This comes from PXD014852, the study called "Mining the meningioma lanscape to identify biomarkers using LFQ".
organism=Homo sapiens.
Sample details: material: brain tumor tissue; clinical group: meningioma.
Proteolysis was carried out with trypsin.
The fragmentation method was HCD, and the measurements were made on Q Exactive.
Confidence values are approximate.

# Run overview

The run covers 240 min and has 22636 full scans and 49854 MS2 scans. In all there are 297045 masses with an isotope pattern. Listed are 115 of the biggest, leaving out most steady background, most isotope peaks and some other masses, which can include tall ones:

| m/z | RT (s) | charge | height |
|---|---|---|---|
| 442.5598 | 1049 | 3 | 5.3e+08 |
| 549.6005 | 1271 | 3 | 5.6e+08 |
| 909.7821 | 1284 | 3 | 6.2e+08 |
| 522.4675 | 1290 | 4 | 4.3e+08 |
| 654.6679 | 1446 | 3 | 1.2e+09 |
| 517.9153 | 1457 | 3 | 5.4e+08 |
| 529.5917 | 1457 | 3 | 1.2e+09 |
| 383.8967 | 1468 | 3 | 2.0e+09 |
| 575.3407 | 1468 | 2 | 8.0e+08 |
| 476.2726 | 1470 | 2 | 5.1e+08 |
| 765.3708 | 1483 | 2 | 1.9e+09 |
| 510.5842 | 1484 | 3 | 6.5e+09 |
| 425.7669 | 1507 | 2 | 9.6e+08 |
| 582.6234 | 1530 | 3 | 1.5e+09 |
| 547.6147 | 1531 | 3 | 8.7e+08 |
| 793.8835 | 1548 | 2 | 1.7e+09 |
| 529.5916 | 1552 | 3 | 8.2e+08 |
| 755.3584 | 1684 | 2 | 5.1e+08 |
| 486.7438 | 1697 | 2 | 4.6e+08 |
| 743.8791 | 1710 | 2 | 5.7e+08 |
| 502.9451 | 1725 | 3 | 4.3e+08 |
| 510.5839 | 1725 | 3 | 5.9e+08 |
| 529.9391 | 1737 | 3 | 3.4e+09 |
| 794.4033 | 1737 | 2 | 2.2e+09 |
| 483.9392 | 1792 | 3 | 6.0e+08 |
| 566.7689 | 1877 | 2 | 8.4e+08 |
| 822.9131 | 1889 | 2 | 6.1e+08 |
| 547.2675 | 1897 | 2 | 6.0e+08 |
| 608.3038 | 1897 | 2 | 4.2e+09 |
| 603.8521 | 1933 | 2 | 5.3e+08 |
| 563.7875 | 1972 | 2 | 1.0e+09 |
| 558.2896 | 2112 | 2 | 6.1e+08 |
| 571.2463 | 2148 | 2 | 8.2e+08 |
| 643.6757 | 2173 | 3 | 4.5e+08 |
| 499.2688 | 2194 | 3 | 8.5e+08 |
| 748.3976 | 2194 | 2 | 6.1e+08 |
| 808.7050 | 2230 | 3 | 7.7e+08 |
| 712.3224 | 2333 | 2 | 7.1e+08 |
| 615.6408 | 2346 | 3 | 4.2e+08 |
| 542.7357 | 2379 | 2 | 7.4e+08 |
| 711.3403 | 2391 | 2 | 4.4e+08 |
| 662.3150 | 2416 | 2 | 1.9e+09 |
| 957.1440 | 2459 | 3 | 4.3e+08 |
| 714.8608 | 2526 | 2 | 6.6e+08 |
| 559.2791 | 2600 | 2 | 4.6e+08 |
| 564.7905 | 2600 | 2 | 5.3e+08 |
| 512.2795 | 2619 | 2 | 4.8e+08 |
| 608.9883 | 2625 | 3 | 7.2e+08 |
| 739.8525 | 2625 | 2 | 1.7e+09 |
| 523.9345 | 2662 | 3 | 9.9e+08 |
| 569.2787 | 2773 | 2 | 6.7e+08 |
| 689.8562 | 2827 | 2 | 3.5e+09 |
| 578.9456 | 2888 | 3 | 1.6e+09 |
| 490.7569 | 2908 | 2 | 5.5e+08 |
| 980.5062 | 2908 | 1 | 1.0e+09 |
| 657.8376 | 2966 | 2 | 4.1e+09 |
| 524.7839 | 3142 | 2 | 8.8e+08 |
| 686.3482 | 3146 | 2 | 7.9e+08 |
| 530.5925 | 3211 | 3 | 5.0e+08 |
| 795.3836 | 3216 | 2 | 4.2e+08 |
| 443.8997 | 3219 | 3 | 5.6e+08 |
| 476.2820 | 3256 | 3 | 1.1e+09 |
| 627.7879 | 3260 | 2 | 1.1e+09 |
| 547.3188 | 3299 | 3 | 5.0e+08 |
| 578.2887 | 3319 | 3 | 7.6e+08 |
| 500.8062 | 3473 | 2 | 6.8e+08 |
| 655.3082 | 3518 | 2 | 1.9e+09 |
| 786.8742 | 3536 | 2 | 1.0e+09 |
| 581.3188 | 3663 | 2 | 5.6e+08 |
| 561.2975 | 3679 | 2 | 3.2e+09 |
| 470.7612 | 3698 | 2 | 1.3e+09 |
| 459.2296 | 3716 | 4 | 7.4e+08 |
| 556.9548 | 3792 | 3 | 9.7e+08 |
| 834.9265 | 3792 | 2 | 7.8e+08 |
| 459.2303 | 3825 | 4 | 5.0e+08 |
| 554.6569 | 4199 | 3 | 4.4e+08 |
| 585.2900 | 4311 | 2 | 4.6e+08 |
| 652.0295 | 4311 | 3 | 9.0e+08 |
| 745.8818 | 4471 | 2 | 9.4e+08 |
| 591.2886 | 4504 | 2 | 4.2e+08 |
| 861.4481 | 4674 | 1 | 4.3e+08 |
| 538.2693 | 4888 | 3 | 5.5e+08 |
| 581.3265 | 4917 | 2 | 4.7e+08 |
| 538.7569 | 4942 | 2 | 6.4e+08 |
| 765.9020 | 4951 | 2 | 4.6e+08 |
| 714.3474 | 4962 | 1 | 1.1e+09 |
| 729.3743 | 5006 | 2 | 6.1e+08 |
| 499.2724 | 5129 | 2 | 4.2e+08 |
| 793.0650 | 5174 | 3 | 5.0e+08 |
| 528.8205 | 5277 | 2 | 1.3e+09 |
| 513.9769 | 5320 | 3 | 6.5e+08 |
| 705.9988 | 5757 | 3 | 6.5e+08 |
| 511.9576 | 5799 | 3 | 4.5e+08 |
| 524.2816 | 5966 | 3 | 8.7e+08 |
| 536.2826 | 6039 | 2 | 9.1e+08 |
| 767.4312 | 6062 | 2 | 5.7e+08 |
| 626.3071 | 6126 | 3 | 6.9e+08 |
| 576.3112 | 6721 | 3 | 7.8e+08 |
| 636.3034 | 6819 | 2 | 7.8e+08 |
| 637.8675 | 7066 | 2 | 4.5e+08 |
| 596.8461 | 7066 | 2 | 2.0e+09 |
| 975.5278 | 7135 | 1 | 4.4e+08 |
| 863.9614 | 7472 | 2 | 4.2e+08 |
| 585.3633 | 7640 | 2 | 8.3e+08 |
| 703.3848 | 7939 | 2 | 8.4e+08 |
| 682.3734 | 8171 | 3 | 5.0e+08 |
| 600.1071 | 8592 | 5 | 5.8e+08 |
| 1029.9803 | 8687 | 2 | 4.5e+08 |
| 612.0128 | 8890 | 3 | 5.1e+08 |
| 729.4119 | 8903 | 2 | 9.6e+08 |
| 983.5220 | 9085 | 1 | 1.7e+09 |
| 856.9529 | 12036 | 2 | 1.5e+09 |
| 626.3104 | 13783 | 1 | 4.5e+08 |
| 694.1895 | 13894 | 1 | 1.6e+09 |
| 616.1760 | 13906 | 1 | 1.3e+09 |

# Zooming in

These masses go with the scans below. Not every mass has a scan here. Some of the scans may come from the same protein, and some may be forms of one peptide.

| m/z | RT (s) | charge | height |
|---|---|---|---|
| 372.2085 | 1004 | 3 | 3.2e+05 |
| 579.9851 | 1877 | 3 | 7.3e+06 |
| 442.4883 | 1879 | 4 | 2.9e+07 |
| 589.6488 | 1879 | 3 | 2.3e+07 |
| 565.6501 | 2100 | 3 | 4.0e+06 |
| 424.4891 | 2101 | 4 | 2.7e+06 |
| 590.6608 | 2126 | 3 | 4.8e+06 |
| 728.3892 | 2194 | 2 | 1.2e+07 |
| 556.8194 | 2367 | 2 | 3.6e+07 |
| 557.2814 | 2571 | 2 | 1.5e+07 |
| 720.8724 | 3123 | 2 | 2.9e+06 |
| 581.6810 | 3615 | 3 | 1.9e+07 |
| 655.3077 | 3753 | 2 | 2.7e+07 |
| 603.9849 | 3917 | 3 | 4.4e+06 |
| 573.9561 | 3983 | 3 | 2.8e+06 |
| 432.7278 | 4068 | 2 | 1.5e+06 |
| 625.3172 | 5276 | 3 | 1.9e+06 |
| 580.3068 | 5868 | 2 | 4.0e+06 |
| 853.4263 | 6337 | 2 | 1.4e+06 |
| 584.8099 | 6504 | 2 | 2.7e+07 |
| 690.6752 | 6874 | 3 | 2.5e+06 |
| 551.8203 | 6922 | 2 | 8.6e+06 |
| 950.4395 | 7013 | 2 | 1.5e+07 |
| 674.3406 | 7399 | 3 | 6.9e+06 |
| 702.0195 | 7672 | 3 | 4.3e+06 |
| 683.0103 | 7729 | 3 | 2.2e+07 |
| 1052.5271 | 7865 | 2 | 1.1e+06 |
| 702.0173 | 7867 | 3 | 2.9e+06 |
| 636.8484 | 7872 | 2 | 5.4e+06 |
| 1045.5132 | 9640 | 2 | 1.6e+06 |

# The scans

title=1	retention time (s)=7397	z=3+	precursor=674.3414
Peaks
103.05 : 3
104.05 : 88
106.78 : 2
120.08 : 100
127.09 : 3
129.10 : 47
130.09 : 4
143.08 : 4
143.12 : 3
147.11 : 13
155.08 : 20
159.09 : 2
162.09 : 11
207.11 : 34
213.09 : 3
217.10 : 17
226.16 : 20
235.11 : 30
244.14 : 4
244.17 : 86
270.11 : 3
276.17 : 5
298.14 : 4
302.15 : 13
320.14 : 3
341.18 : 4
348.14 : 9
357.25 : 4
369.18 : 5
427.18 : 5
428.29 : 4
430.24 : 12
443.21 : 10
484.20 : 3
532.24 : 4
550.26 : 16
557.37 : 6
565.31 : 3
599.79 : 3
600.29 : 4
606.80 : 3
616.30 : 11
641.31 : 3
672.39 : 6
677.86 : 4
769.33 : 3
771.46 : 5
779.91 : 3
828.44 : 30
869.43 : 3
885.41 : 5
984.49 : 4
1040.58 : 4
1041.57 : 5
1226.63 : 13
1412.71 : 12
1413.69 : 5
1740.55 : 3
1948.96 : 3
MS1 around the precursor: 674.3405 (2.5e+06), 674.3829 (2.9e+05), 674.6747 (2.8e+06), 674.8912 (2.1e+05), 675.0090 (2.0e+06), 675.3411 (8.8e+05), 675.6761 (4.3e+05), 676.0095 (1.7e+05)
Top hit: FSMPGFKGEGPDVDVTLPK
How sure: almost certain, 99%
Source protein: Neuroblast differentiation-associated protein AHNAK (AHNAK, Q09666)
Assignments:
M immonium 104.05
F immonium 120.08
int. PG-CO 127.09
y1-H2O 129.10
y1-NH3 130.09
y1 147.11
int. PG 155.08
a2 207.11
int. PD 213.09
b2-H2O 217.10
y2-H2O 226.16
b2 235.11
y2 244.17
int. GPD 270.11
int. FK 276.17
int. PGF 302.15
b3-H2O 348.14
y3 357.25
int. GPDV 369.18
int. PDVD 427.18
int. PGFK 430.24
y5 557.37
y6 672.39
y13++ 677.86
y7 771.46
y15++ 779.91
y16++ 828.44
y12 1226.63

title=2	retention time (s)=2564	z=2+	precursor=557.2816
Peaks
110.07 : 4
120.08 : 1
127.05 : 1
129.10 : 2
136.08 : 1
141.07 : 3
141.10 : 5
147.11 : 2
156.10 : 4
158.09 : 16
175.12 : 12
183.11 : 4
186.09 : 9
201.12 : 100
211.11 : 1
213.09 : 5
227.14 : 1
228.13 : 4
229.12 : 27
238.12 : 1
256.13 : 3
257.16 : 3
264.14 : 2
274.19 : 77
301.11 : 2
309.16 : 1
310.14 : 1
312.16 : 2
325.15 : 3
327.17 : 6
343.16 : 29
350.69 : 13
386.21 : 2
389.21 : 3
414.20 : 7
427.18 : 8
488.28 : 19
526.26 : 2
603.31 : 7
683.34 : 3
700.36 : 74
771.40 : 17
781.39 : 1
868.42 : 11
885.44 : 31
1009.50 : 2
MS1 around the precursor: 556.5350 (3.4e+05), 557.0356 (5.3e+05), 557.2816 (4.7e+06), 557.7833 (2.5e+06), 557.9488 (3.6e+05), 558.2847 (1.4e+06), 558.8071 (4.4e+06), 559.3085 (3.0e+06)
Top hit: DINAPDVDVR
How sure: almost certain, 99%
Source protein: Neuroblast differentiation-associated protein AHNAK (AHNAK, Q09666)
Assignments:
y1-NH3 158.09
y1 175.12
int. NA 186.09
a2 201.12
b2-H2O 211.11
int. PD 213.09
int. IN 228.13
b2 229.12
y2-NH3 257.16
y2 274.19
int. PDV 312.16
b3-H2O 325.15
b3 343.16
y6++ 350.69
y7++ 386.21
y3 389.21
b4 414.20
int. PDVD 427.18
y4 488.28
int. PDVDV 526.26
y5 603.31
y6-NH3 683.34
y6 700.36
y7 771.40
y8-NH3 868.42
y8 885.44

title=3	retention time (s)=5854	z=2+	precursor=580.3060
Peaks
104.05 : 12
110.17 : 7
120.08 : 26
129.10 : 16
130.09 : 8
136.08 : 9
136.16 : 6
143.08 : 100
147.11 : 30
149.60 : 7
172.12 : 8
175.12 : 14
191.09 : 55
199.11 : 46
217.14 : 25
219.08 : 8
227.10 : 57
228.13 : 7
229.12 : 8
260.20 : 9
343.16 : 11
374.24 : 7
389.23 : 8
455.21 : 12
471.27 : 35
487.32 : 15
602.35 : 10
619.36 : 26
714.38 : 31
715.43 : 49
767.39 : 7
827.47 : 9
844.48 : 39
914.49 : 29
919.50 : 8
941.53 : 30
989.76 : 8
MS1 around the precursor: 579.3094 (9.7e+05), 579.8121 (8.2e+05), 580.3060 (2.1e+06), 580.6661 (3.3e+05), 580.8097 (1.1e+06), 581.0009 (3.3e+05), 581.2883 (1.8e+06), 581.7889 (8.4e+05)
Top hit: SMPEIDLNLK
How sure: almost certain, 99%
Source protein: Neuroblast differentiation-associated protein AHNAK (AHNAK, Q09666)
Assignments:
M immonium 104.05
y1-H2O 129.10
y1-NH3 130.09
y1 147.11
a2 191.09
b2 219.08
y2 260.20
int. DLN 343.16
y3 374.24
int. PEID 455.21
y8++ 471.27
y4 487.32
y5 602.35
y6 715.43
y7 844.48
y8 941.53

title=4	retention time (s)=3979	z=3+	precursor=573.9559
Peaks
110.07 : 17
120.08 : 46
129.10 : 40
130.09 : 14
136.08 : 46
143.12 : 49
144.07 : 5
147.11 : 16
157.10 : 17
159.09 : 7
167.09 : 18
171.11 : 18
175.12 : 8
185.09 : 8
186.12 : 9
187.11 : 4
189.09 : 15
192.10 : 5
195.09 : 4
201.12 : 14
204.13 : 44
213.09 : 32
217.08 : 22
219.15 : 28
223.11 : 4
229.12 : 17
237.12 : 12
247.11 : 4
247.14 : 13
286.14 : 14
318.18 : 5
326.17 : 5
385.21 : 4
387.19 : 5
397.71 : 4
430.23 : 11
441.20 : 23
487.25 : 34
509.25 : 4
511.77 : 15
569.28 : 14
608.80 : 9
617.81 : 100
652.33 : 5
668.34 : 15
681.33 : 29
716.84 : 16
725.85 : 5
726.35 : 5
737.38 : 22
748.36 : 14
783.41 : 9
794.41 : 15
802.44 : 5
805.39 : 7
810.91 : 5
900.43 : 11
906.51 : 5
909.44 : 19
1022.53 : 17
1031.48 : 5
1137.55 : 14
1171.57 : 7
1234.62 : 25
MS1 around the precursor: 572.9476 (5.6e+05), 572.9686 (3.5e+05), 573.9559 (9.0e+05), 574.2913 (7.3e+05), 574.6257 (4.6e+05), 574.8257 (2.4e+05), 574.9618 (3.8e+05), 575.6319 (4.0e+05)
Top hit: VGIDTPDIDIH[+57.0215]GPEGK
How sure: highly likely, 90%
Source protein: Neuroblast differentiation-associated protein AHNAK (AHNAK, Q09666)
Assignments:
H immonium 110.07
a2 129.10
y1-NH3 130.09
int. GI-CO 143.12
y1 147.11
b2 157.10
y3++ 167.09
int. GI 171.11
int. PD-CO 185.09
y2-H2O 186.12
y2-NH3 187.11
int. DT-CO 189.09
int. ID-CO 201.12
y2 204.13
int. PD 213.09
int. DT 217.08
int. ID 229.12
int. GID 286.14
int. PDI 326.17
b4 385.21
int. GIDT 387.19
y7++ 397.71
y4 430.23
int. PDID 441.20
y5 487.25
y9++ 511.77
y10++ 569.28
y11-H2O++ 608.80
y11++ 617.81
y12++ 668.34
y6 681.33
y13-H2O++ 716.84
y13++ 725.85
y13++ iso1 726.35
int. PDIDIH[+57.0215] 748.36
y7 794.41
y15++ 810.91
y8 909.44
y9 1022.53
y10 1137.55
y11 1234.62

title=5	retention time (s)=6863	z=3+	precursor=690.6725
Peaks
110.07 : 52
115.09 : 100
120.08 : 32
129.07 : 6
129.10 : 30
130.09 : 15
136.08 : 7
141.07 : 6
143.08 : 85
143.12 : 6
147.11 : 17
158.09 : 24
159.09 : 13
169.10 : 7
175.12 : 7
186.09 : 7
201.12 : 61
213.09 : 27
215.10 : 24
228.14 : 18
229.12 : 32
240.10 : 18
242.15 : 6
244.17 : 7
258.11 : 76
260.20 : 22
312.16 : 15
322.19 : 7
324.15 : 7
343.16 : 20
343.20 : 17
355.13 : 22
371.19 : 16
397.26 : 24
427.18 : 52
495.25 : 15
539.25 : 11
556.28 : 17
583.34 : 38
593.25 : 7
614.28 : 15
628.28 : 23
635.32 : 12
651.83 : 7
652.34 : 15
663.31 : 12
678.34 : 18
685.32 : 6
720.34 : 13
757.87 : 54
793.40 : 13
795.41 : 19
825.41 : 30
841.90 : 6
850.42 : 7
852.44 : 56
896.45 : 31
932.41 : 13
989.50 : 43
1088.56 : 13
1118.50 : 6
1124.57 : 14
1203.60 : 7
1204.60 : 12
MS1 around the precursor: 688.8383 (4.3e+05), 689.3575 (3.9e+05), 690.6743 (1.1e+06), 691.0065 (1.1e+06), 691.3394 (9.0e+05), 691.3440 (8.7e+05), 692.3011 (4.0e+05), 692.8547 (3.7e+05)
Top hit: [+43.0058]-VDINAPDVDVHGPDWHLK
How sure: highly likely, 85%
Source protein: Neuroblast differentiation-associated protein AHNAK (AHNAK, Q09666)
Assignments:
H immonium 110.07
a1 115.09
y1-H2O 129.10
y1-NH3 130.09
b1 143.08
y1 147.11
int. NA-CO 158.09
W immonium 159.09
int. AP 169.10
int. NA 186.09
int. DI-CO 201.12
int. PD 213.09
int. DV 215.10
int. IN 228.14
int. DI 229.12
b2-H2O 240.10
b2 258.11
y2 260.20
int. PDV 312.16
int. WH 324.15
int. DIN 343.16
a3 343.20
b3 371.19
y3 397.26
int. PDVD 427.18
y8++ 495.25
b5-NH3 539.25
b5 556.28
y4 583.34
b6-H2O 635.32
y11++ 651.83
int. PDVDVH 663.31
y13++ 757.87
y14++ 793.40
y6 795.41
y15-NH3++ 841.90
y15++ 850.42
y7 852.44
y8 989.50
y9 1088.56
y10 1203.60

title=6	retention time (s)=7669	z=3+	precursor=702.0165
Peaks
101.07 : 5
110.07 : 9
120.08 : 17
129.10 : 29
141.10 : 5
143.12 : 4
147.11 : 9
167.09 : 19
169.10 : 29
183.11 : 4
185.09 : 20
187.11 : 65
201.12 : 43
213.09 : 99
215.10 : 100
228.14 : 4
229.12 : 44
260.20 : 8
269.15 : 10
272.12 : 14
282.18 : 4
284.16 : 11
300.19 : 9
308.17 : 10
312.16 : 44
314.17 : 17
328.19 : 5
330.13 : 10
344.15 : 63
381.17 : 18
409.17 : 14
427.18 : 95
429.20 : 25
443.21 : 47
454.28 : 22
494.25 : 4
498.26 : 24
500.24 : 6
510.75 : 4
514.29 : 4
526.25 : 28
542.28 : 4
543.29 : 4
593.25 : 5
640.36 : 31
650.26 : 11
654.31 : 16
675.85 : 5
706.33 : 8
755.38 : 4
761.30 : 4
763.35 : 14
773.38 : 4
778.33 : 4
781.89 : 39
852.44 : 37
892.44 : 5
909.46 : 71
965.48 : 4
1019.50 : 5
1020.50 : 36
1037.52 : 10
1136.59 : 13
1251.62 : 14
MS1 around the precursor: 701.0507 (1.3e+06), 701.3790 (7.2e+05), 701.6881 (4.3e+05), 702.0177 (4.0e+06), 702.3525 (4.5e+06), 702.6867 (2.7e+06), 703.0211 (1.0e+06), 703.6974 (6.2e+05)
Top hit: VDIDVPDVDVQGPDWH[+57.0215]LK
How sure: highly likely, 90%
Source protein: Neuroblast differentiation-associated protein AHNAK (AHNAK, Q09666)
Assignments:
Q immonium 101.07
H immonium 110.07
y1-H2O 129.10
y1 147.11
int. PD-CO 185.09
a2 187.11
int. DI-CO 201.12
int. PD 213.09
b2 215.10
int. VQ 228.14
int. DI 229.12
y2 260.20
a3 300.19
int. H[+57.0215]L 308.17
int. DVP 312.16
int. VDV 314.17
b3 328.19
int. DVD 330.13
int. DID 344.15
int. DVPD 427.18
int. DVDV 429.20
b4 443.21
y3 454.28
int. WH[+57.0215]L 494.25
y8-NH3++ 510.75
a5 514.29
int. PDVDV 526.25
b5 542.28
int. PDWH[+57.0215] 593.25
y4 640.36
int. PDVDVQ 654.31
y11++ 675.85
int. PDWH[+57.0215]L 706.33
y13-NH3++ 773.38
y13++ 781.89
y6 852.44
y7-NH3 892.44
y7 909.46
y8-H2O 1019.50
y8-NH3 1020.50
y8 1037.52
y9 1136.59
y10 1251.62

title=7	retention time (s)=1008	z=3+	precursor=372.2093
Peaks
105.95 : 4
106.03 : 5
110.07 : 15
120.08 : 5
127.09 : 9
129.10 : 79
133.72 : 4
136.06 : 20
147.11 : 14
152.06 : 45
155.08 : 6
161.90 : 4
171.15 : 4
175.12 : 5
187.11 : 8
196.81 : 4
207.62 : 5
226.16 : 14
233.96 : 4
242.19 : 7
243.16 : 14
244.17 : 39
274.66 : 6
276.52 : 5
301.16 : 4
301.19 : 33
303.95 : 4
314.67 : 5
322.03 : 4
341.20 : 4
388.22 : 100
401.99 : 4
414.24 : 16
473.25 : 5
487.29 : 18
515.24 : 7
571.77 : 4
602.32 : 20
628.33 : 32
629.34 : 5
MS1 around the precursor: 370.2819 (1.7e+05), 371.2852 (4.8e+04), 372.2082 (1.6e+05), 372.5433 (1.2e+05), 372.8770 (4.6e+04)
Top hit: LKGDVDVSGPK
How sure: almost certain, 99%
Source protein: Neuroblast differentiation-associated protein AHNAK (AHNAK, Q09666)
Assignments:
int. GP-CO 127.09
y1-H2O 129.10
y1 147.11
int. GP 155.08
int. VS 187.11
b4++ 207.62
y2-H2O 226.16
b2 242.19
y2 244.17
y3 301.19
b6++ 314.67
y4 388.22
b4 414.24
y5 487.29
y6 602.32
b6 628.33

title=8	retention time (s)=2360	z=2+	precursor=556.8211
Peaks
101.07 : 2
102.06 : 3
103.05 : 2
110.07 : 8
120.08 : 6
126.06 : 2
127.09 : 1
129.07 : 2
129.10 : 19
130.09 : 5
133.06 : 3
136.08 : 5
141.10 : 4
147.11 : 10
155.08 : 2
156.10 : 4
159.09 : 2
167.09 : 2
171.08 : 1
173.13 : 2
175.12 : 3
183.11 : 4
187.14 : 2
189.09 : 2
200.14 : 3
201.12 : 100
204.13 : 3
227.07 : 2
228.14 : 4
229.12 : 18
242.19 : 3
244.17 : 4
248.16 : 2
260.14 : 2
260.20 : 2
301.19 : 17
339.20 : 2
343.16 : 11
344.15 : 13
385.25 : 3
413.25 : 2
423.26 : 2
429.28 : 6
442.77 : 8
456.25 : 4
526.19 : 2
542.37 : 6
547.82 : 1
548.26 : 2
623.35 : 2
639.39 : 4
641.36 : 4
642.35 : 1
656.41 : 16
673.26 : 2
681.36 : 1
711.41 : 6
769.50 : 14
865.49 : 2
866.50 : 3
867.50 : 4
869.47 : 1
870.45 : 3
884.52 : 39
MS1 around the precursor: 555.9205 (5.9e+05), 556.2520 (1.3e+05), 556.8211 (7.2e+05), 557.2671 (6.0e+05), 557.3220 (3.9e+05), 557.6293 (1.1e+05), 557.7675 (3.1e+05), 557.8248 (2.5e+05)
Top hit: EVDLNLKGPK
How sure: almost certain, 99%
Source protein: Neuroblast differentiation-associated protein AHNAK (AHNAK, Q09666)
Assignments:
a1 102.06
int. GP-CO 127.09
y1-H2O 129.10
y1-NH3 130.09
y1 147.11
int. GP 155.08
int. LN-CO 200.14
a2 201.12
int. LN 228.14
b2 229.12
int. LK 242.19
y2 244.17
y3 301.19
int. DLN 343.16
b3 344.15
y7++ 385.25
int. NLKG 413.25
y4 429.28
y8++ 442.77
int. DLNL 456.25
y5 542.37
parent-H2O++ 547.82
y6-NH3 639.39
y6 656.41
y7 769.50
y8-H2O 866.50
y8-NH3 867.50
y8 884.52

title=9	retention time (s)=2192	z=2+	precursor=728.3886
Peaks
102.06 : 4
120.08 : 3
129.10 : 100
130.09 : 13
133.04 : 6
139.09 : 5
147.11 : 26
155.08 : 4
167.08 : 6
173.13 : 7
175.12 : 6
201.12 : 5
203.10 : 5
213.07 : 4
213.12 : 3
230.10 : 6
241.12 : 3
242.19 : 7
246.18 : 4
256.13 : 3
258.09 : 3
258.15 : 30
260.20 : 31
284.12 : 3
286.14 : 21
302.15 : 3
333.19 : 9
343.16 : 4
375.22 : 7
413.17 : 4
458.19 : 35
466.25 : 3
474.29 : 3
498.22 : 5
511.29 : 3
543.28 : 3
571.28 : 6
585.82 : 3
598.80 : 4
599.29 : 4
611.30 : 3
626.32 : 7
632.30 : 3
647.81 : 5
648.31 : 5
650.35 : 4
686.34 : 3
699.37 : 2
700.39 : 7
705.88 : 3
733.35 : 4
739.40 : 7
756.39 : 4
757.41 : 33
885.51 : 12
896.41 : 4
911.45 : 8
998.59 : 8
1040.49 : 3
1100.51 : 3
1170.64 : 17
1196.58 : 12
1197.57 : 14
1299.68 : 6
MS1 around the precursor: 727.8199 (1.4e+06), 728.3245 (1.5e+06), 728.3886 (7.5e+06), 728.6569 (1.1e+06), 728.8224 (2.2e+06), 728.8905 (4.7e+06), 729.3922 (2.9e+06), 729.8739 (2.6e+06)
Top hit: [+43.0058]-LEGDLKGPEVDIK
How sure: highly likely, 85%
Source protein: Neuroblast differentiation-associated protein AHNAK (AHNAK, Q09666)
Assignments:
E immonium 102.06
a1 129.10
y1-NH3 130.09
y1 147.11
int. GP 155.08
y2-H2O 242.19
a2 258.15
y2 260.20
int. GPE 284.12
b2 286.14
b3 343.16
y3 375.22
b4 458.19
y4 474.29
a5 543.28
b5 571.28
y11++ 585.82
b11++ 598.80
y12++ 650.35
b6 699.37
y6 700.39
y7-H2O 739.40
b7 756.39
y7 757.41
y8 885.51
y9 998.59
y11 1170.64
b11 1196.58
y12 1299.68

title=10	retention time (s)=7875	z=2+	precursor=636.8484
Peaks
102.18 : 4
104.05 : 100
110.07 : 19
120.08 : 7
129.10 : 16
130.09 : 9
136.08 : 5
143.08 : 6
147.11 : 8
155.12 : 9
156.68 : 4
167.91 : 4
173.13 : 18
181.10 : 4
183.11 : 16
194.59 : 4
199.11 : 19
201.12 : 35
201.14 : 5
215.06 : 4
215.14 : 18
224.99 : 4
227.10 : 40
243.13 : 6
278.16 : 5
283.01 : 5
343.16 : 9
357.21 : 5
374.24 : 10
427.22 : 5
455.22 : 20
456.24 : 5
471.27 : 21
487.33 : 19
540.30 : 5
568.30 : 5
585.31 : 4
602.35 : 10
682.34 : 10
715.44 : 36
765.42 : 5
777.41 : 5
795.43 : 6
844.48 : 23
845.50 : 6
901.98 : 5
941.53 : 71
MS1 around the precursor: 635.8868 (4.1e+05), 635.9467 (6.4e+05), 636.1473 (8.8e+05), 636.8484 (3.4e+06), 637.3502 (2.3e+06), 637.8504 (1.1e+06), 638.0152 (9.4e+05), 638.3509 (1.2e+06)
Relative to scan 3, the neutral mass is about 113.08 Da heavier. Recurring here: that scan's y1, y3, y4, y5, y6, y7, y8 and y8++.
Top hit: ISMPEIDLNLK
How sure: almost certain, 99%
Source protein: Neuroblast differentiation-associated protein AHNAK (AHNAK, Q09666)
Assignments:
M immonium 104.05
y1-H2O 129.10
y1-NH3 130.09
y1 147.11
a2 173.13
b2-H2O 183.11
int. PE-CO 199.11
b2 201.12
int. EI-CO 215.14
int. PE 227.10
int. EI 243.13
int. DLN 343.16
y3-NH3 357.21
y3 374.24
int. PEID 455.22
y8++ 471.27
y4 487.33
int. PEIDL 568.30
y5 602.35
int. PEIDLN 682.34
y6 715.44
y7 844.48
y8 941.53

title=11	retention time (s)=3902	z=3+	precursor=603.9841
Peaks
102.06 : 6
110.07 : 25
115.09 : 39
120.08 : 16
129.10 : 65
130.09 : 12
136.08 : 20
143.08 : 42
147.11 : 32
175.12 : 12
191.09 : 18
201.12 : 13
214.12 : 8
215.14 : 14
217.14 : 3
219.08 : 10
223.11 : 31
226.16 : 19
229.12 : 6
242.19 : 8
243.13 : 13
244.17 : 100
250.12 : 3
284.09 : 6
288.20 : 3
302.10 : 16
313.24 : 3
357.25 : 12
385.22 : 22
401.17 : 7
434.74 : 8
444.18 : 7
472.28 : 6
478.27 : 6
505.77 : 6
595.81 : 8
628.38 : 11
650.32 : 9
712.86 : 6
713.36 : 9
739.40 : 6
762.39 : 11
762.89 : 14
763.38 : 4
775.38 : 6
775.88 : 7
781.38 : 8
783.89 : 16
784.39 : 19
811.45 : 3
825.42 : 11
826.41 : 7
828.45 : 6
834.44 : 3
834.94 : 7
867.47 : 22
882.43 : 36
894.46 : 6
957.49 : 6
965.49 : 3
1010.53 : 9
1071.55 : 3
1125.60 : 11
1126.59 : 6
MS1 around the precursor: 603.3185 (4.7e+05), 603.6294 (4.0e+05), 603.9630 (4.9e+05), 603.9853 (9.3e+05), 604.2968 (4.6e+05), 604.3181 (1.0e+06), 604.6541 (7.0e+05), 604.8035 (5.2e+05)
Top hit: [+43.0058]-VEGDLKGPEVDIRDPK
How sure: less likely, 35%
Source protein: Neuroblast differentiation-associated protein AHNAK (AHNAK, Q09666), if the peptide is right
Assignments:
E immonium 102.06
a1 115.09
y1-H2O 129.10
y1-NH3 130.09
b1 143.08
y1 147.11
y2-H2O 226.16
y2 244.17
int. EGD-H2O 284.09
int. EGD 302.10
int. DIR 385.22
b4 444.18
y5 628.38
b14-NH3++ 775.38
b14-NH3++ iso1 775.88
b14++ 783.89
b14++ iso1 784.39
y15-H2O++ 825.42
y15++ 834.44
y10 1125.60

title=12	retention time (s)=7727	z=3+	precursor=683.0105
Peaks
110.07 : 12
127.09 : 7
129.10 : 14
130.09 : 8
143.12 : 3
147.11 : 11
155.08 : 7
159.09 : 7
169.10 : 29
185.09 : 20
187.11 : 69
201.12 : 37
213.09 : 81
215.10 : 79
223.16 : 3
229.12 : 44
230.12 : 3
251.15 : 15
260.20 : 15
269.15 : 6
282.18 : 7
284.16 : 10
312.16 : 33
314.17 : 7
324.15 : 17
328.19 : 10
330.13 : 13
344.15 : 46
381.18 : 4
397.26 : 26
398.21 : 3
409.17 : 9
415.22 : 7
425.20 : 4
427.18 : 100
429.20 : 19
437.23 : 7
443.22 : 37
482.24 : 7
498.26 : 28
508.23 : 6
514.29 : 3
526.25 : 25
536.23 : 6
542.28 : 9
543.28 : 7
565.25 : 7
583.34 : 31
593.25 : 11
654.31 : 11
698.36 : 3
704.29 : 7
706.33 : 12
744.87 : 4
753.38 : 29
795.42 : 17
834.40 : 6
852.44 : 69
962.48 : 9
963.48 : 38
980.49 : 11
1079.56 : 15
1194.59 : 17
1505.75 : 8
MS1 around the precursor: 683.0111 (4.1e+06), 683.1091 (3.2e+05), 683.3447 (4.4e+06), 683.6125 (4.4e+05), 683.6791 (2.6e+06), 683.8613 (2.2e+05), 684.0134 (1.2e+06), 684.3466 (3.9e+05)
Relative to scan 6, the neutral mass is about 57.02 Da lighter. The peaks in common include scan 6's b2, b3, b4, b5, y1 and y2. Shifted by that mass: scan 6's y3 to 397.26, y4 to 583.34, y6 to 795.42, y7 to 852.44, y8 to 980.49.
Top hit: VDIDVPDVDVQGPDWHLK
How sure: almost certain, 99%
Source protein: Neuroblast differentiation-associated protein AHNAK (AHNAK, Q09666)
Assignments:
H immonium 110.07
int. GP-CO 127.09
y1-H2O 129.10
y1-NH3 130.09
y1 147.11
int. GP 155.08
W immonium 159.09
int. PD-CO 185.09
a2 187.11
int. DI-CO 201.12
int. PD 213.09
b2 215.10
int. HL-CO 223.16
int. DI 229.12
int. HL 251.15
y2 260.20
int. DVP 312.16
int. VDV 314.17
int. WH 324.15
b3 328.19
int. DVD 330.13
int. DID 344.15
y3 397.26
y6++ 398.21
a4 415.22
b4-H2O 425.20
int. DVPD 427.18
int. DVDV 429.20
int. WHL 437.23
b4 443.22
y8-NH3++ 482.24
a5 514.29
int. PDVDV 526.25
int. PDWH 536.23
b5 542.28
y4 583.34
int. PDVDVQ 654.31
y5 698.36
y13-NH3++ 744.87
y13++ 753.38
y6 795.42
y7 852.44
y8-H2O 962.48
y8-NH3 963.48
y8 980.49
y9 1079.56
y10 1194.59
y13 1505.75

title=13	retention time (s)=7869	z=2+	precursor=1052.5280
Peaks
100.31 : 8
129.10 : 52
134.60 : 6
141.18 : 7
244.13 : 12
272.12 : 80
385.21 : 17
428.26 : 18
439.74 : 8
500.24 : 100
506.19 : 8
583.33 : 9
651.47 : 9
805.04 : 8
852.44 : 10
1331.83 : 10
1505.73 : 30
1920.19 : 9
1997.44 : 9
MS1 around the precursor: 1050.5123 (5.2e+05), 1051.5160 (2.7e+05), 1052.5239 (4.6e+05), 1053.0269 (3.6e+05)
Top hit: [+57.0215]-VDIDVPDVDVQGPDWHLK
How sure: about even, 40%
Source protein: Neuroblast differentiation-associated protein AHNAK (AHNAK, Q09666), if the peptide is right
Assignments:
a1 129.10
a2 244.13
b2 272.12
b3 385.21
b4 500.24
y4 583.33
y7 852.44
y13 1505.73

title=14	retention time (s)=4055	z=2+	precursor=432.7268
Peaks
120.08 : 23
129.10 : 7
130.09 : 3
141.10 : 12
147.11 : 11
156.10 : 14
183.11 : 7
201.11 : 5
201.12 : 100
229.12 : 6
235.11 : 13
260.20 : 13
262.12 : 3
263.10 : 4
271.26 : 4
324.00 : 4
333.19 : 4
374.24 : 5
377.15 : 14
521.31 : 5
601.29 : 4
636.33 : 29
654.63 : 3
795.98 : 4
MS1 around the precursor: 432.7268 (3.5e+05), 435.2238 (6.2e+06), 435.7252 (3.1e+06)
Top hit: DIDFNLK
How sure: almost certain, 99%
Source protein: Neuroblast differentiation-associated protein AHNAK (AHNAK, Q09666)
Assignments:
F immonium 120.08
y1-H2O 129.10
y1-NH3 130.09
y1 147.11
a2 201.12
b2 229.12
int. DF-CO 235.11
y2 260.20
int. FN 262.12
int. DF 263.10
y3 374.24
int. DFN 377.15
y4 521.31
y5 636.33

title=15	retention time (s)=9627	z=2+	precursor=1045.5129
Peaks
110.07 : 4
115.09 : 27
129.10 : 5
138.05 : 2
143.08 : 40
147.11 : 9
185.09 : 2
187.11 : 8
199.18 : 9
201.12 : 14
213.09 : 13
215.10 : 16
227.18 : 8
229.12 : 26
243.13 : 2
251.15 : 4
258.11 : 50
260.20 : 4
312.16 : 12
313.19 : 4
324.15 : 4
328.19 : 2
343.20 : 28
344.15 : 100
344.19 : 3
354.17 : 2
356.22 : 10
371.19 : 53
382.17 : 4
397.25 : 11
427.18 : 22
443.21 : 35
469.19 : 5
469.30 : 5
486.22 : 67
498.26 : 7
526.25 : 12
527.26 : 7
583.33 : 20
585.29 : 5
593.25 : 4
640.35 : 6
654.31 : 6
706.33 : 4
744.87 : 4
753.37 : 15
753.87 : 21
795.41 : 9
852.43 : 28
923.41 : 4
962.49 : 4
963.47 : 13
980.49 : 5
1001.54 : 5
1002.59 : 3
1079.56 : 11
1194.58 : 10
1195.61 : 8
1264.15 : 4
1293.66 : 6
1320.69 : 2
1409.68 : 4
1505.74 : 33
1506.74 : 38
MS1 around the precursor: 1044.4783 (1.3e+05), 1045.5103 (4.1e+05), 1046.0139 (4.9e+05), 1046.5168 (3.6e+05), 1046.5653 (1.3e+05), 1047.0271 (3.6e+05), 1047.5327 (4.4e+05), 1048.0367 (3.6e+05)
Compared with scan 12, the neutral mass is about 43.00 Da heavier. Shared peaks include that scan's y4, y6, y7, y8, y9, y10, y13 and y13++. Moved by the same mass: that scan's b2 to 258.11, b3 to 371.19, b4 to 486.22, b5 to 585.29.
Top hit: [+43.0058]-VDIDVPDVDVQGPDWHLK
How sure: highly likely, 85%
Source protein: Neuroblast differentiation-associated protein AHNAK (AHNAK, Q09666)
Assignments:
H immonium 110.07
a1 115.09
y1-H2O 129.10
b1 143.08
y1 147.11
int. PD-CO 185.09
int. DV-CO 187.11
int. DI-CO 201.12
int. PD 213.09
int. DV 215.10
int. DI 229.12
int. HL 251.15
b2 258.11
y2 260.20
int. DVP 312.16
int. WH 324.15
int. IDV 328.19
a3 343.20
int. DID 344.15
b3 371.19
y3 397.25
int. DVPD 427.18
int. DIDV 443.21
b4 486.22
int. PDVDV 526.25
y4 583.33
b5 585.29
int. PDVDVQ 654.31
y13++ 753.37
y13++ iso1 753.87
y6 795.41
y7 852.43
y8-H2O 962.49
y8-NH3 963.47
y8 980.49
y9 1079.56
y10 1194.58
y11 1293.66
y13 1505.74
y13 iso1 1506.74

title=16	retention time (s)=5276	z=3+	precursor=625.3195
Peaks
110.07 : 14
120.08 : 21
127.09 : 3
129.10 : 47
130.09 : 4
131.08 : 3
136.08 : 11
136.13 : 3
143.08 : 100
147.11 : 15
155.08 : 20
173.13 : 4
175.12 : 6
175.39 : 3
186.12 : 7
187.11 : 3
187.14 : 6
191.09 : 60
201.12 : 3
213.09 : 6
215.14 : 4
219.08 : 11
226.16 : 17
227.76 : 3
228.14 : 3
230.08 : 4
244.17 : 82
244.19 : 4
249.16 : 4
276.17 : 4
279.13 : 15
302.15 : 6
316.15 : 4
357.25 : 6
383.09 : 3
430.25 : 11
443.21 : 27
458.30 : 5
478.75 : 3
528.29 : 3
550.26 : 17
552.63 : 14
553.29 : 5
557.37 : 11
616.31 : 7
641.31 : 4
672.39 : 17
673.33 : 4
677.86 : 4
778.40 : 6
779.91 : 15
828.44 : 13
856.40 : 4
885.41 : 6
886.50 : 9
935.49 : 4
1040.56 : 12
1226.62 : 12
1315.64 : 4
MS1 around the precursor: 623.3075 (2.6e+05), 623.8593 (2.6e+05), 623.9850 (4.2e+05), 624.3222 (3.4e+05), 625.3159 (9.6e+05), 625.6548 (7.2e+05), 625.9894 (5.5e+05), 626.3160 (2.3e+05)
Against scan 1, the neutral mass is about 147.07 Da lighter. Recurring here: scan 1's y2, y3, y5, y6, y12, y13++, y15++ and y16++.
Top hit: SMPGFKGEGPDVDVTLPK
How sure: almost certain, 99%
Source protein: Neuroblast differentiation-associated protein AHNAK (AHNAK, Q09666)
Assignments:
F immonium 120.08
int. PG-CO 127.09
y1-H2O 129.10
y1-NH3 130.09
y1 147.11
int. PG 155.08
int. VT-CO 173.13
int. KG 186.12
int. TL-CO 187.14
a2 191.09
int. VT 201.12
int. PD 213.09
int. TL 215.14
b2 219.08
y2-H2O 226.16
y2 244.17
int. FK 276.17
int. PGF 302.15
b6-NH3++ 316.15
y3 357.25
int. PGFK 430.25
y4 458.30
y16+++ 552.63
y5 557.37
int. PGFKGE 616.31
y6 672.39
y13++ 677.86
y15++ 779.91
y16++ 828.44
y8 886.50
y10 1040.56
y12 1226.62

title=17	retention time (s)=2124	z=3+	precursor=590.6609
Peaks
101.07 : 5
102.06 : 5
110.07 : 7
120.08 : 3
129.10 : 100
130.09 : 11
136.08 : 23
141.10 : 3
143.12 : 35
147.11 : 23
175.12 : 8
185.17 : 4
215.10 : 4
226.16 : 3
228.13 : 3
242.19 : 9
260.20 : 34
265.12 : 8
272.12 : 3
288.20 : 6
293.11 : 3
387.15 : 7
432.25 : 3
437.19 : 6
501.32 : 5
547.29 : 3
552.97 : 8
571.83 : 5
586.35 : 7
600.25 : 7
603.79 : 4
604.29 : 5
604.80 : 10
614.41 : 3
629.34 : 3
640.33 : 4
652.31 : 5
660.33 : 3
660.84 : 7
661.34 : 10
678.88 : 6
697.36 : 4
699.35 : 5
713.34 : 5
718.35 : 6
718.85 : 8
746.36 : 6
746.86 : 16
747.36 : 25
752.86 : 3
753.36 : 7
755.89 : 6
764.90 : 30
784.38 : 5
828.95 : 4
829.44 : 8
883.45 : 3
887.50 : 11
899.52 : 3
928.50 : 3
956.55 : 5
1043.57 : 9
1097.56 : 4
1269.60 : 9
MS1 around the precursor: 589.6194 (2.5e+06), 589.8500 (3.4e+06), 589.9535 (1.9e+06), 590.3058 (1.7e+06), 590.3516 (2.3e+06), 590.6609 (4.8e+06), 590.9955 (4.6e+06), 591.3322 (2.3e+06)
Compared with scan 7, this peptide measures about 655.35 Da heavier. The peaks in common include scan 7's b2 and y1. Moved by the same mass: scan 7's y2 to 899.52 (y8 here), y3 to 956.55 (y9 here), y4 to 1043.57 (y10 here).
Top hit: LKGDVDVSGPKLEGDIK
How sure: almost certain, 99%
Source protein: Neuroblast differentiation-associated protein AHNAK (AHNAK, Q09666)
Assignments:
E immonium 102.06
y1-H2O 129.10
y1-NH3 130.09
b3-H2O++ 141.10
y1 147.11
b2 242.19
y2 260.20
int. GDV 272.12
int. GDVD 387.15
y4 432.25
y16+++ 552.97
y11++ 571.83
y12++ 629.34
int. PKLEGD 640.33
y13++ 678.88
b15++ 755.89
y15++ 764.90
y16++ 828.95
y8 899.52
y9 956.55
y10 1043.57

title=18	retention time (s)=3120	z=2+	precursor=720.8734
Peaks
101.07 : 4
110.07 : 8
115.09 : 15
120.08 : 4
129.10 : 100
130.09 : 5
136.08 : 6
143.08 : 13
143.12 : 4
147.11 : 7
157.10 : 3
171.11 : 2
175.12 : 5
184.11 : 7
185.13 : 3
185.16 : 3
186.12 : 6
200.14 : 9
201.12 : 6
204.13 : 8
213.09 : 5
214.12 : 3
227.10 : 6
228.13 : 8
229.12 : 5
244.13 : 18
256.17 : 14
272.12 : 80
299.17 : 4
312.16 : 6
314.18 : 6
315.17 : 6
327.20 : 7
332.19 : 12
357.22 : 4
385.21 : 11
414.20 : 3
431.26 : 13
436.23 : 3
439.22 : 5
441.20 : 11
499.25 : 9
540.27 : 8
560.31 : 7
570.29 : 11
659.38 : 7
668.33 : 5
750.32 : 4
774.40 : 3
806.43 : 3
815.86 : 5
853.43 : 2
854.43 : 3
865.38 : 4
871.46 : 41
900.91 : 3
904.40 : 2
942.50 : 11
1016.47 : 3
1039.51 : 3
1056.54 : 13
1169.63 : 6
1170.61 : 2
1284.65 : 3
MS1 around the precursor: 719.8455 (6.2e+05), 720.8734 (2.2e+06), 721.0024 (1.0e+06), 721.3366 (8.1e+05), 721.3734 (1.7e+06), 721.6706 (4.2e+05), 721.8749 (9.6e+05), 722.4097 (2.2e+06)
Top hit: [+57.0215]-VDINAPDVEVQGK
How sure: highly likely, 90%
Source protein: Neuroblast differentiation-associated protein AHNAK (AHNAK, Q09666)
Assignments:
Q immonium 101.07
a1 129.10
y1-NH3 130.09
y1 147.11
b1 157.10
y2-H2O 186.12
int. IN-CO 200.14
int. DI-CO 201.12
y2 204.13
int. PD 213.09
int. IN 228.13
int. DI 229.12
a2 244.13
b2 272.12
int. INA 299.17
int. PDV 312.16
y3-H2O 314.18
y3-NH3 315.17
y3 332.19
a3 357.22
b3 385.21
int. DINA 414.20
y4 431.26
y8++ 436.23
int. PDVE 441.20
b4 499.25
int. PDVEV 540.27
y5 560.31
b5 570.29
y6 659.38
int. PDVEVQ 668.33
y7 774.40
y8-NH3 854.43
y8 871.46
y9 942.50
y10-NH3 1039.51
y10 1056.54
y11 1169.63
y12 1284.65

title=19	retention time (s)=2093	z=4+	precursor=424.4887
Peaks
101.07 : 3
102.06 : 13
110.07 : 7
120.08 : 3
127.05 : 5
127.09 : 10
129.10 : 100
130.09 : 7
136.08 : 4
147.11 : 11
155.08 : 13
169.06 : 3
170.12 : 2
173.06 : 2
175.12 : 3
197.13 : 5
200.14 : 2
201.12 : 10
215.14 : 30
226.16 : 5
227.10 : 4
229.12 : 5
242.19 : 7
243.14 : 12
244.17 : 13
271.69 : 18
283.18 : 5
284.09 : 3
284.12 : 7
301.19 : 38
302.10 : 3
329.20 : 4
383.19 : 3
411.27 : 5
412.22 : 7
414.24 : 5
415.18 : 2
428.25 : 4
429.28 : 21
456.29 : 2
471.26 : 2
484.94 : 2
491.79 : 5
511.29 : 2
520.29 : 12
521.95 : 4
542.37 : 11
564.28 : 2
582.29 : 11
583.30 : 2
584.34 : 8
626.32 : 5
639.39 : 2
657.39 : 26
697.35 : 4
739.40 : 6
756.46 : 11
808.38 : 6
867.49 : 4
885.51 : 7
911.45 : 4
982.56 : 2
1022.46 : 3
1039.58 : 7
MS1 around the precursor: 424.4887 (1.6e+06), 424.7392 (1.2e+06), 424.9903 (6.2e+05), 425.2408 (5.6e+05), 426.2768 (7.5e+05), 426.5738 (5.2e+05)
Top hit: LEGDLKGPEVDIKGPK
How sure: almost certain, 99%
Source protein: Neuroblast differentiation-associated protein AHNAK (AHNAK, Q09666)
Assignments:
E immonium 102.06
int. GP-CO 127.09
y1-H2O 129.10
y1-NH3 130.09
y1 147.11
int. GP 155.08
int. GD 173.06
int. DL-CO 201.12
a2 215.14
y2-H2O 226.16
int. PE 227.10
int. DL 229.12
int. LK 242.19
b2 243.14
y2 244.17
y5++ 271.69
y3-H2O 283.18
int. EGD-H2O 284.09
int. GPE 284.12
y3 301.19
int. EGD 302.10
y6++ 329.20
int. GPEV 383.19
y4-H2O 411.27
int. KGPE 412.22
int. GDLK 414.24
b4 415.18
y4 429.28
y14+++ 484.94
y9++ 491.79
y10-H2O++ 511.29
y10++ 520.29
y5 542.37
y11++ 584.34
y6-H2O 639.39
y6 657.39
y7 756.46
y8-H2O 867.49
y8 885.51
y9 982.56
y10 1039.58

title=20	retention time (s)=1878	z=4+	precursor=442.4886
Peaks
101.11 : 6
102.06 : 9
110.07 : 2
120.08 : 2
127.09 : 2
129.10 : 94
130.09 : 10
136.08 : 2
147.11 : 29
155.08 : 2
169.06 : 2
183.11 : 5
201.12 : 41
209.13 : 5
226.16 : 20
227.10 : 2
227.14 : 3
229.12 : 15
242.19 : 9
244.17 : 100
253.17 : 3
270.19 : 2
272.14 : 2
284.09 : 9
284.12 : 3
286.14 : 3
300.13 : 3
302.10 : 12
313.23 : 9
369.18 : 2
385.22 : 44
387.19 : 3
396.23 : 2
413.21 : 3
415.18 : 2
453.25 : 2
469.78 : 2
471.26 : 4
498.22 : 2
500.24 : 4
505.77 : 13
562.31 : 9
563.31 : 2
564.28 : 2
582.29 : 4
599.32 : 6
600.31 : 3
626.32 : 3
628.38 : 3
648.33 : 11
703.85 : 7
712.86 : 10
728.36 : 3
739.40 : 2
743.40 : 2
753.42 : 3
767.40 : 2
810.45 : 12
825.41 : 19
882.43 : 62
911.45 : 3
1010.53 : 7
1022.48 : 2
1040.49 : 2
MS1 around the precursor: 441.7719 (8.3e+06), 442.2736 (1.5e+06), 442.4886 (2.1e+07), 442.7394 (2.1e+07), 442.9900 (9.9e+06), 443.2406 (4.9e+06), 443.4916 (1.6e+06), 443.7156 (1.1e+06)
Top hit: VEGDLKGPEVDIRDPK
How sure: highly likely, 90%
Source protein: Neuroblast differentiation-associated protein AHNAK (AHNAK, Q09666)
Assignments:
K immonium 101.11
E immonium 102.06
y1-H2O 129.10
y1-NH3 130.09
y1 147.11
a2 201.12
y2-H2O 226.16
y2-NH3 227.14
b2 229.12
y2 244.17
int. EGD-H2O 284.09
int. GPE 284.12
b3 286.14
int. EGD 302.10
int. DIR 385.22
int. EGDL 415.18
y5 628.38
y6 743.40

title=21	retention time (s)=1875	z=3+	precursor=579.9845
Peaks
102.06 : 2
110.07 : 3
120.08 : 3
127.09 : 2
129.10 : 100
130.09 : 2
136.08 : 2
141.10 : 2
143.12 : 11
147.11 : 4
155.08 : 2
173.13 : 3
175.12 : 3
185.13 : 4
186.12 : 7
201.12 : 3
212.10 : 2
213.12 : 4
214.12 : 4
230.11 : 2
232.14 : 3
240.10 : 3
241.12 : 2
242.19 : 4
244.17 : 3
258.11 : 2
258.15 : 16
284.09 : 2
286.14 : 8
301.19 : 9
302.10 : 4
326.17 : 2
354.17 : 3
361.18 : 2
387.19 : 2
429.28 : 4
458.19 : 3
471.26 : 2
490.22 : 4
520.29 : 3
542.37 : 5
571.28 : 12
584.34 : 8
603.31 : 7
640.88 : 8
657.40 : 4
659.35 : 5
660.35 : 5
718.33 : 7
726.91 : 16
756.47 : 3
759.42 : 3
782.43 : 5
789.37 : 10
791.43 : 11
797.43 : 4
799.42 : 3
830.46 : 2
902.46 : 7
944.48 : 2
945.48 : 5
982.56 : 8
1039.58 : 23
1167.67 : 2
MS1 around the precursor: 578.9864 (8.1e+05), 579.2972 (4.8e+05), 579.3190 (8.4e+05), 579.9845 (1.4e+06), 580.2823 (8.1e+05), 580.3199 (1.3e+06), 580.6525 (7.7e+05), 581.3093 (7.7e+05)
Relative to scan 19, the neutral mass is about 43.01 Da heavier. Recurring here: that scan's y4, y5, y6, y7, y9, y10, y10++ and y11++. Shifted by that mass: that scan's b2 to 286.14, b4 to 458.19.
Top hit: [+43.0058]-LEGDLKGPEVDIKGPK
How sure: highly likely, 85%
Source protein: Neuroblast differentiation-associated protein AHNAK (AHNAK, Q09666)
Assignments:
E immonium 102.06
int. GP-CO 127.09
a1 129.10
y1-NH3 130.09
y1 147.11
int. GP 155.08
int. KG 186.12
int. LK 242.19
y2 244.17
a2 258.15
int. EGD-H2O 284.09
b2 286.14
y3 301.19
int. EGD 302.10
int. PEV 326.17
y4 429.28
b4 458.19
y10++ 520.29
y5 542.37
b5 571.28
y11++ 584.34
y12++ 640.88
y6 657.40
y14++ 726.91
y7 756.47
y15-H2O++ 782.43
y15++ 791.43
y9 982.56
y10 1039.58
y11 1167.67

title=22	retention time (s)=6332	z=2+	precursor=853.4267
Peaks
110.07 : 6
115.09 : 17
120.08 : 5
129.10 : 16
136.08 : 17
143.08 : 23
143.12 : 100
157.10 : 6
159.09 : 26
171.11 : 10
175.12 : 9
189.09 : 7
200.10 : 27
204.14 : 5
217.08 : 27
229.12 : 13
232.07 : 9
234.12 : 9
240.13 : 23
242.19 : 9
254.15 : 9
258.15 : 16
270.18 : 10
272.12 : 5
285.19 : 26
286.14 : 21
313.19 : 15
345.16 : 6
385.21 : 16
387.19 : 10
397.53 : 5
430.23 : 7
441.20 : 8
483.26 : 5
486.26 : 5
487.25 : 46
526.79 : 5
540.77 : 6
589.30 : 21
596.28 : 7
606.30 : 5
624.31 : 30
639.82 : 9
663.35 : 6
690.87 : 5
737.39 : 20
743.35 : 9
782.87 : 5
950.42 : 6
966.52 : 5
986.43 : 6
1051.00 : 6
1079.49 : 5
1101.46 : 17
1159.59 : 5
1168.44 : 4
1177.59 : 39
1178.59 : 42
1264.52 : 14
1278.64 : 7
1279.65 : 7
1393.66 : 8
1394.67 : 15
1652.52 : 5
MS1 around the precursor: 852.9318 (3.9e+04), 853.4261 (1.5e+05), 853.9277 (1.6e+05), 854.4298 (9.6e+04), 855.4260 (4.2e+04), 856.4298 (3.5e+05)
Relative to scan 4, the neutral mass is about 14.01 Da lighter. Recurring here: that scan's y2, y4 and y5.
Top hit: [+43.0058]-VGIDTPDIDIHGPEGK
How sure: highly likely, 85%
Source protein: Neuroblast differentiation-associated protein AHNAK (AHNAK, Q09666)
Assignments:
H immonium 110.07
a1 115.09
y1-H2O 129.10
b1 143.08
b2 200.10
y2 204.14
a3 285.19
int. GID 286.14
b3 313.19
int. GIDT 387.19
y4 430.23
int. PDID 441.20
y9++ 483.26
y5 487.25
y10++ 540.77
y11++ 589.30
y6-H2O 606.30
y6 624.31
y12++ 639.82
y7 737.39
y11-H2O 1159.59
y11 1177.59
y11 iso1 1178.59
y12 1278.64
y12 iso1 1279.65
y13 1393.66

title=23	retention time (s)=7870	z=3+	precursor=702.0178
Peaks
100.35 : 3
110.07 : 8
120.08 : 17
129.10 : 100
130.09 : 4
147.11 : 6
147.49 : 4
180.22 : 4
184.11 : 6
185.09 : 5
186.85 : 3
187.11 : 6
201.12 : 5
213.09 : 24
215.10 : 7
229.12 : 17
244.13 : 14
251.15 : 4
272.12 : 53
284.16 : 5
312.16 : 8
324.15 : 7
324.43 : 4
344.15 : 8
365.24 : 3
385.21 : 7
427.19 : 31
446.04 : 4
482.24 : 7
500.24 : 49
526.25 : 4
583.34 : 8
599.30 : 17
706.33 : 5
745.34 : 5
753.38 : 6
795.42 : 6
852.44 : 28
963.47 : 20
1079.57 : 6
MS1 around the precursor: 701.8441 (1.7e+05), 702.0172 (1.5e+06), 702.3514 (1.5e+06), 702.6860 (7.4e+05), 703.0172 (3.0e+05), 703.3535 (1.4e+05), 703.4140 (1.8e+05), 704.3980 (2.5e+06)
Compared with scan 12, this peptide measures about 57.02 Da heavier. Recurring here: that scan's y1, y4, y6, y7, y9 and y13++. Moved by the same mass: scan 12's b2 to 272.12, b3 to 385.21, b4 to 500.24, b5 to 599.30.
Top hit: [+57.0215]-VDIDVPDVDVQGPDWHLK
How sure: more likely than not, 75%
Source protein: Neuroblast differentiation-associated protein AHNAK (AHNAK, Q09666), if the peptide is right
Assignments:
H immonium 110.07
a1 129.10
y1-NH3 130.09
y1 147.11
int. PD-CO 185.09
int. DV-CO 187.11
int. DI-CO 201.12
int. PD 213.09
int. DV 215.10
int. DI 229.12
a2 244.13
int. HL 251.15
b2 272.12
int. DVP 312.16
int. WH 324.15
int. DID 344.15
b3 385.21
int. DVPD 427.19
y8-NH3++ 482.24
b4 500.24
int. PDVDV 526.25
y4 583.34
b5 599.30
y13++ 753.38
y6 795.42
y7 852.44
y8-NH3 963.47
y9 1079.57

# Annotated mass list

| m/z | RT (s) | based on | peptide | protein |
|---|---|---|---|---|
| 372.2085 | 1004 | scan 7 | LKGDVDVSGPK | AHNAK |
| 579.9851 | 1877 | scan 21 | [+43.0058]-LEGDLKGPEVDIKGPK | AHNAK |
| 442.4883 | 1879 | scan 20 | VEGDLKGPEVDIRDPK | AHNAK |
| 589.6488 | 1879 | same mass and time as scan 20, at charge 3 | VEGDLKGPEVDIRDPK | AHNAK |
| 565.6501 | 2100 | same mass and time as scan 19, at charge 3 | LEGDLKGPEVDIKGPK | AHNAK |
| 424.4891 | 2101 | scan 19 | LEGDLKGPEVDIKGPK | AHNAK |
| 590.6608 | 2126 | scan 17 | LKGDVDVSGPKLEGDIK | AHNAK |
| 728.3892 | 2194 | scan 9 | [+43.0058]-LEGDLKGPEVDIK | AHNAK |
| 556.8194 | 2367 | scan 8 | EVDLNLKGPK | AHNAK |
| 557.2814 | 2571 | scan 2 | DINAPDVDVR | AHNAK |
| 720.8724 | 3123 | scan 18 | [+57.0215]-VDINAPDVEVQGK | AHNAK |
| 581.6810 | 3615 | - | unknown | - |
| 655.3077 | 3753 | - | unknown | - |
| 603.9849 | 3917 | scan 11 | [+43.0058]-VEGDLKGPEVDIRDPK (only a guess) | AHNAK, if the peptide is right |
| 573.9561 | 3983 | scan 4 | VGIDTPDIDIH[+57.0215]GPEGK | AHNAK |
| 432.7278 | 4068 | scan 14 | DIDFNLK | AHNAK |
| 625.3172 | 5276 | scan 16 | SMPGFKGEGPDVDVTLPK | AHNAK |
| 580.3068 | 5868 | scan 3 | SMPEIDLNLK | AHNAK |
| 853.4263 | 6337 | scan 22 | [+43.0058]-VGIDTPDIDIHGPEGK | AHNAK |
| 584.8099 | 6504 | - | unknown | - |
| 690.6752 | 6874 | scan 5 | [+43.0058]-VDINAPDVDVHGPDWHLK | AHNAK |
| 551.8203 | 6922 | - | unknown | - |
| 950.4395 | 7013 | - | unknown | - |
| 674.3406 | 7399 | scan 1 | FSMPGFKGEGPDVDVTLPK | AHNAK |
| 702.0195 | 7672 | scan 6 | VDIDVPDVDVQGPDWH[+57.0215]LK | AHNAK |
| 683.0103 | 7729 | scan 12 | VDIDVPDVDVQGPDWHLK | AHNAK |
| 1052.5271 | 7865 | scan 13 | [+57.0215]-VDIDVPDVDVQGPDWHLK (only a guess) | AHNAK, if the peptide is right |
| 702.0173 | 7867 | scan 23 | [+57.0215]-VDIDVPDVDVQGPDWHLK (uncertain) | AHNAK, if the peptide is right |
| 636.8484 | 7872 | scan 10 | ISMPEIDLNLK | AHNAK |
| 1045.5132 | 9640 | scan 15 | [+43.0058]-VDIDVPDVDVQGPDWHLK | AHNAK |

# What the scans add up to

- Scans 1, 2, 3, 4, 5, 6, 7, 8, 9, 10, 12, 14, 15, 16, 17, 18, 19, 20, 21 and 22: 16 peptides of Neuroblast differentiation-associated protein AHNAK (AHNAK, Q09666). These scans cover residues 3293-3303, 3307-3323, 3385-3397, 3568-3601, 3915-3924, 4133-4142, 4170-4187, 4324-4342, 4389-4395, 4560-4575 and 4618-4633 of its 5890 residues. Scans 11, 13 and 23 may belong here too.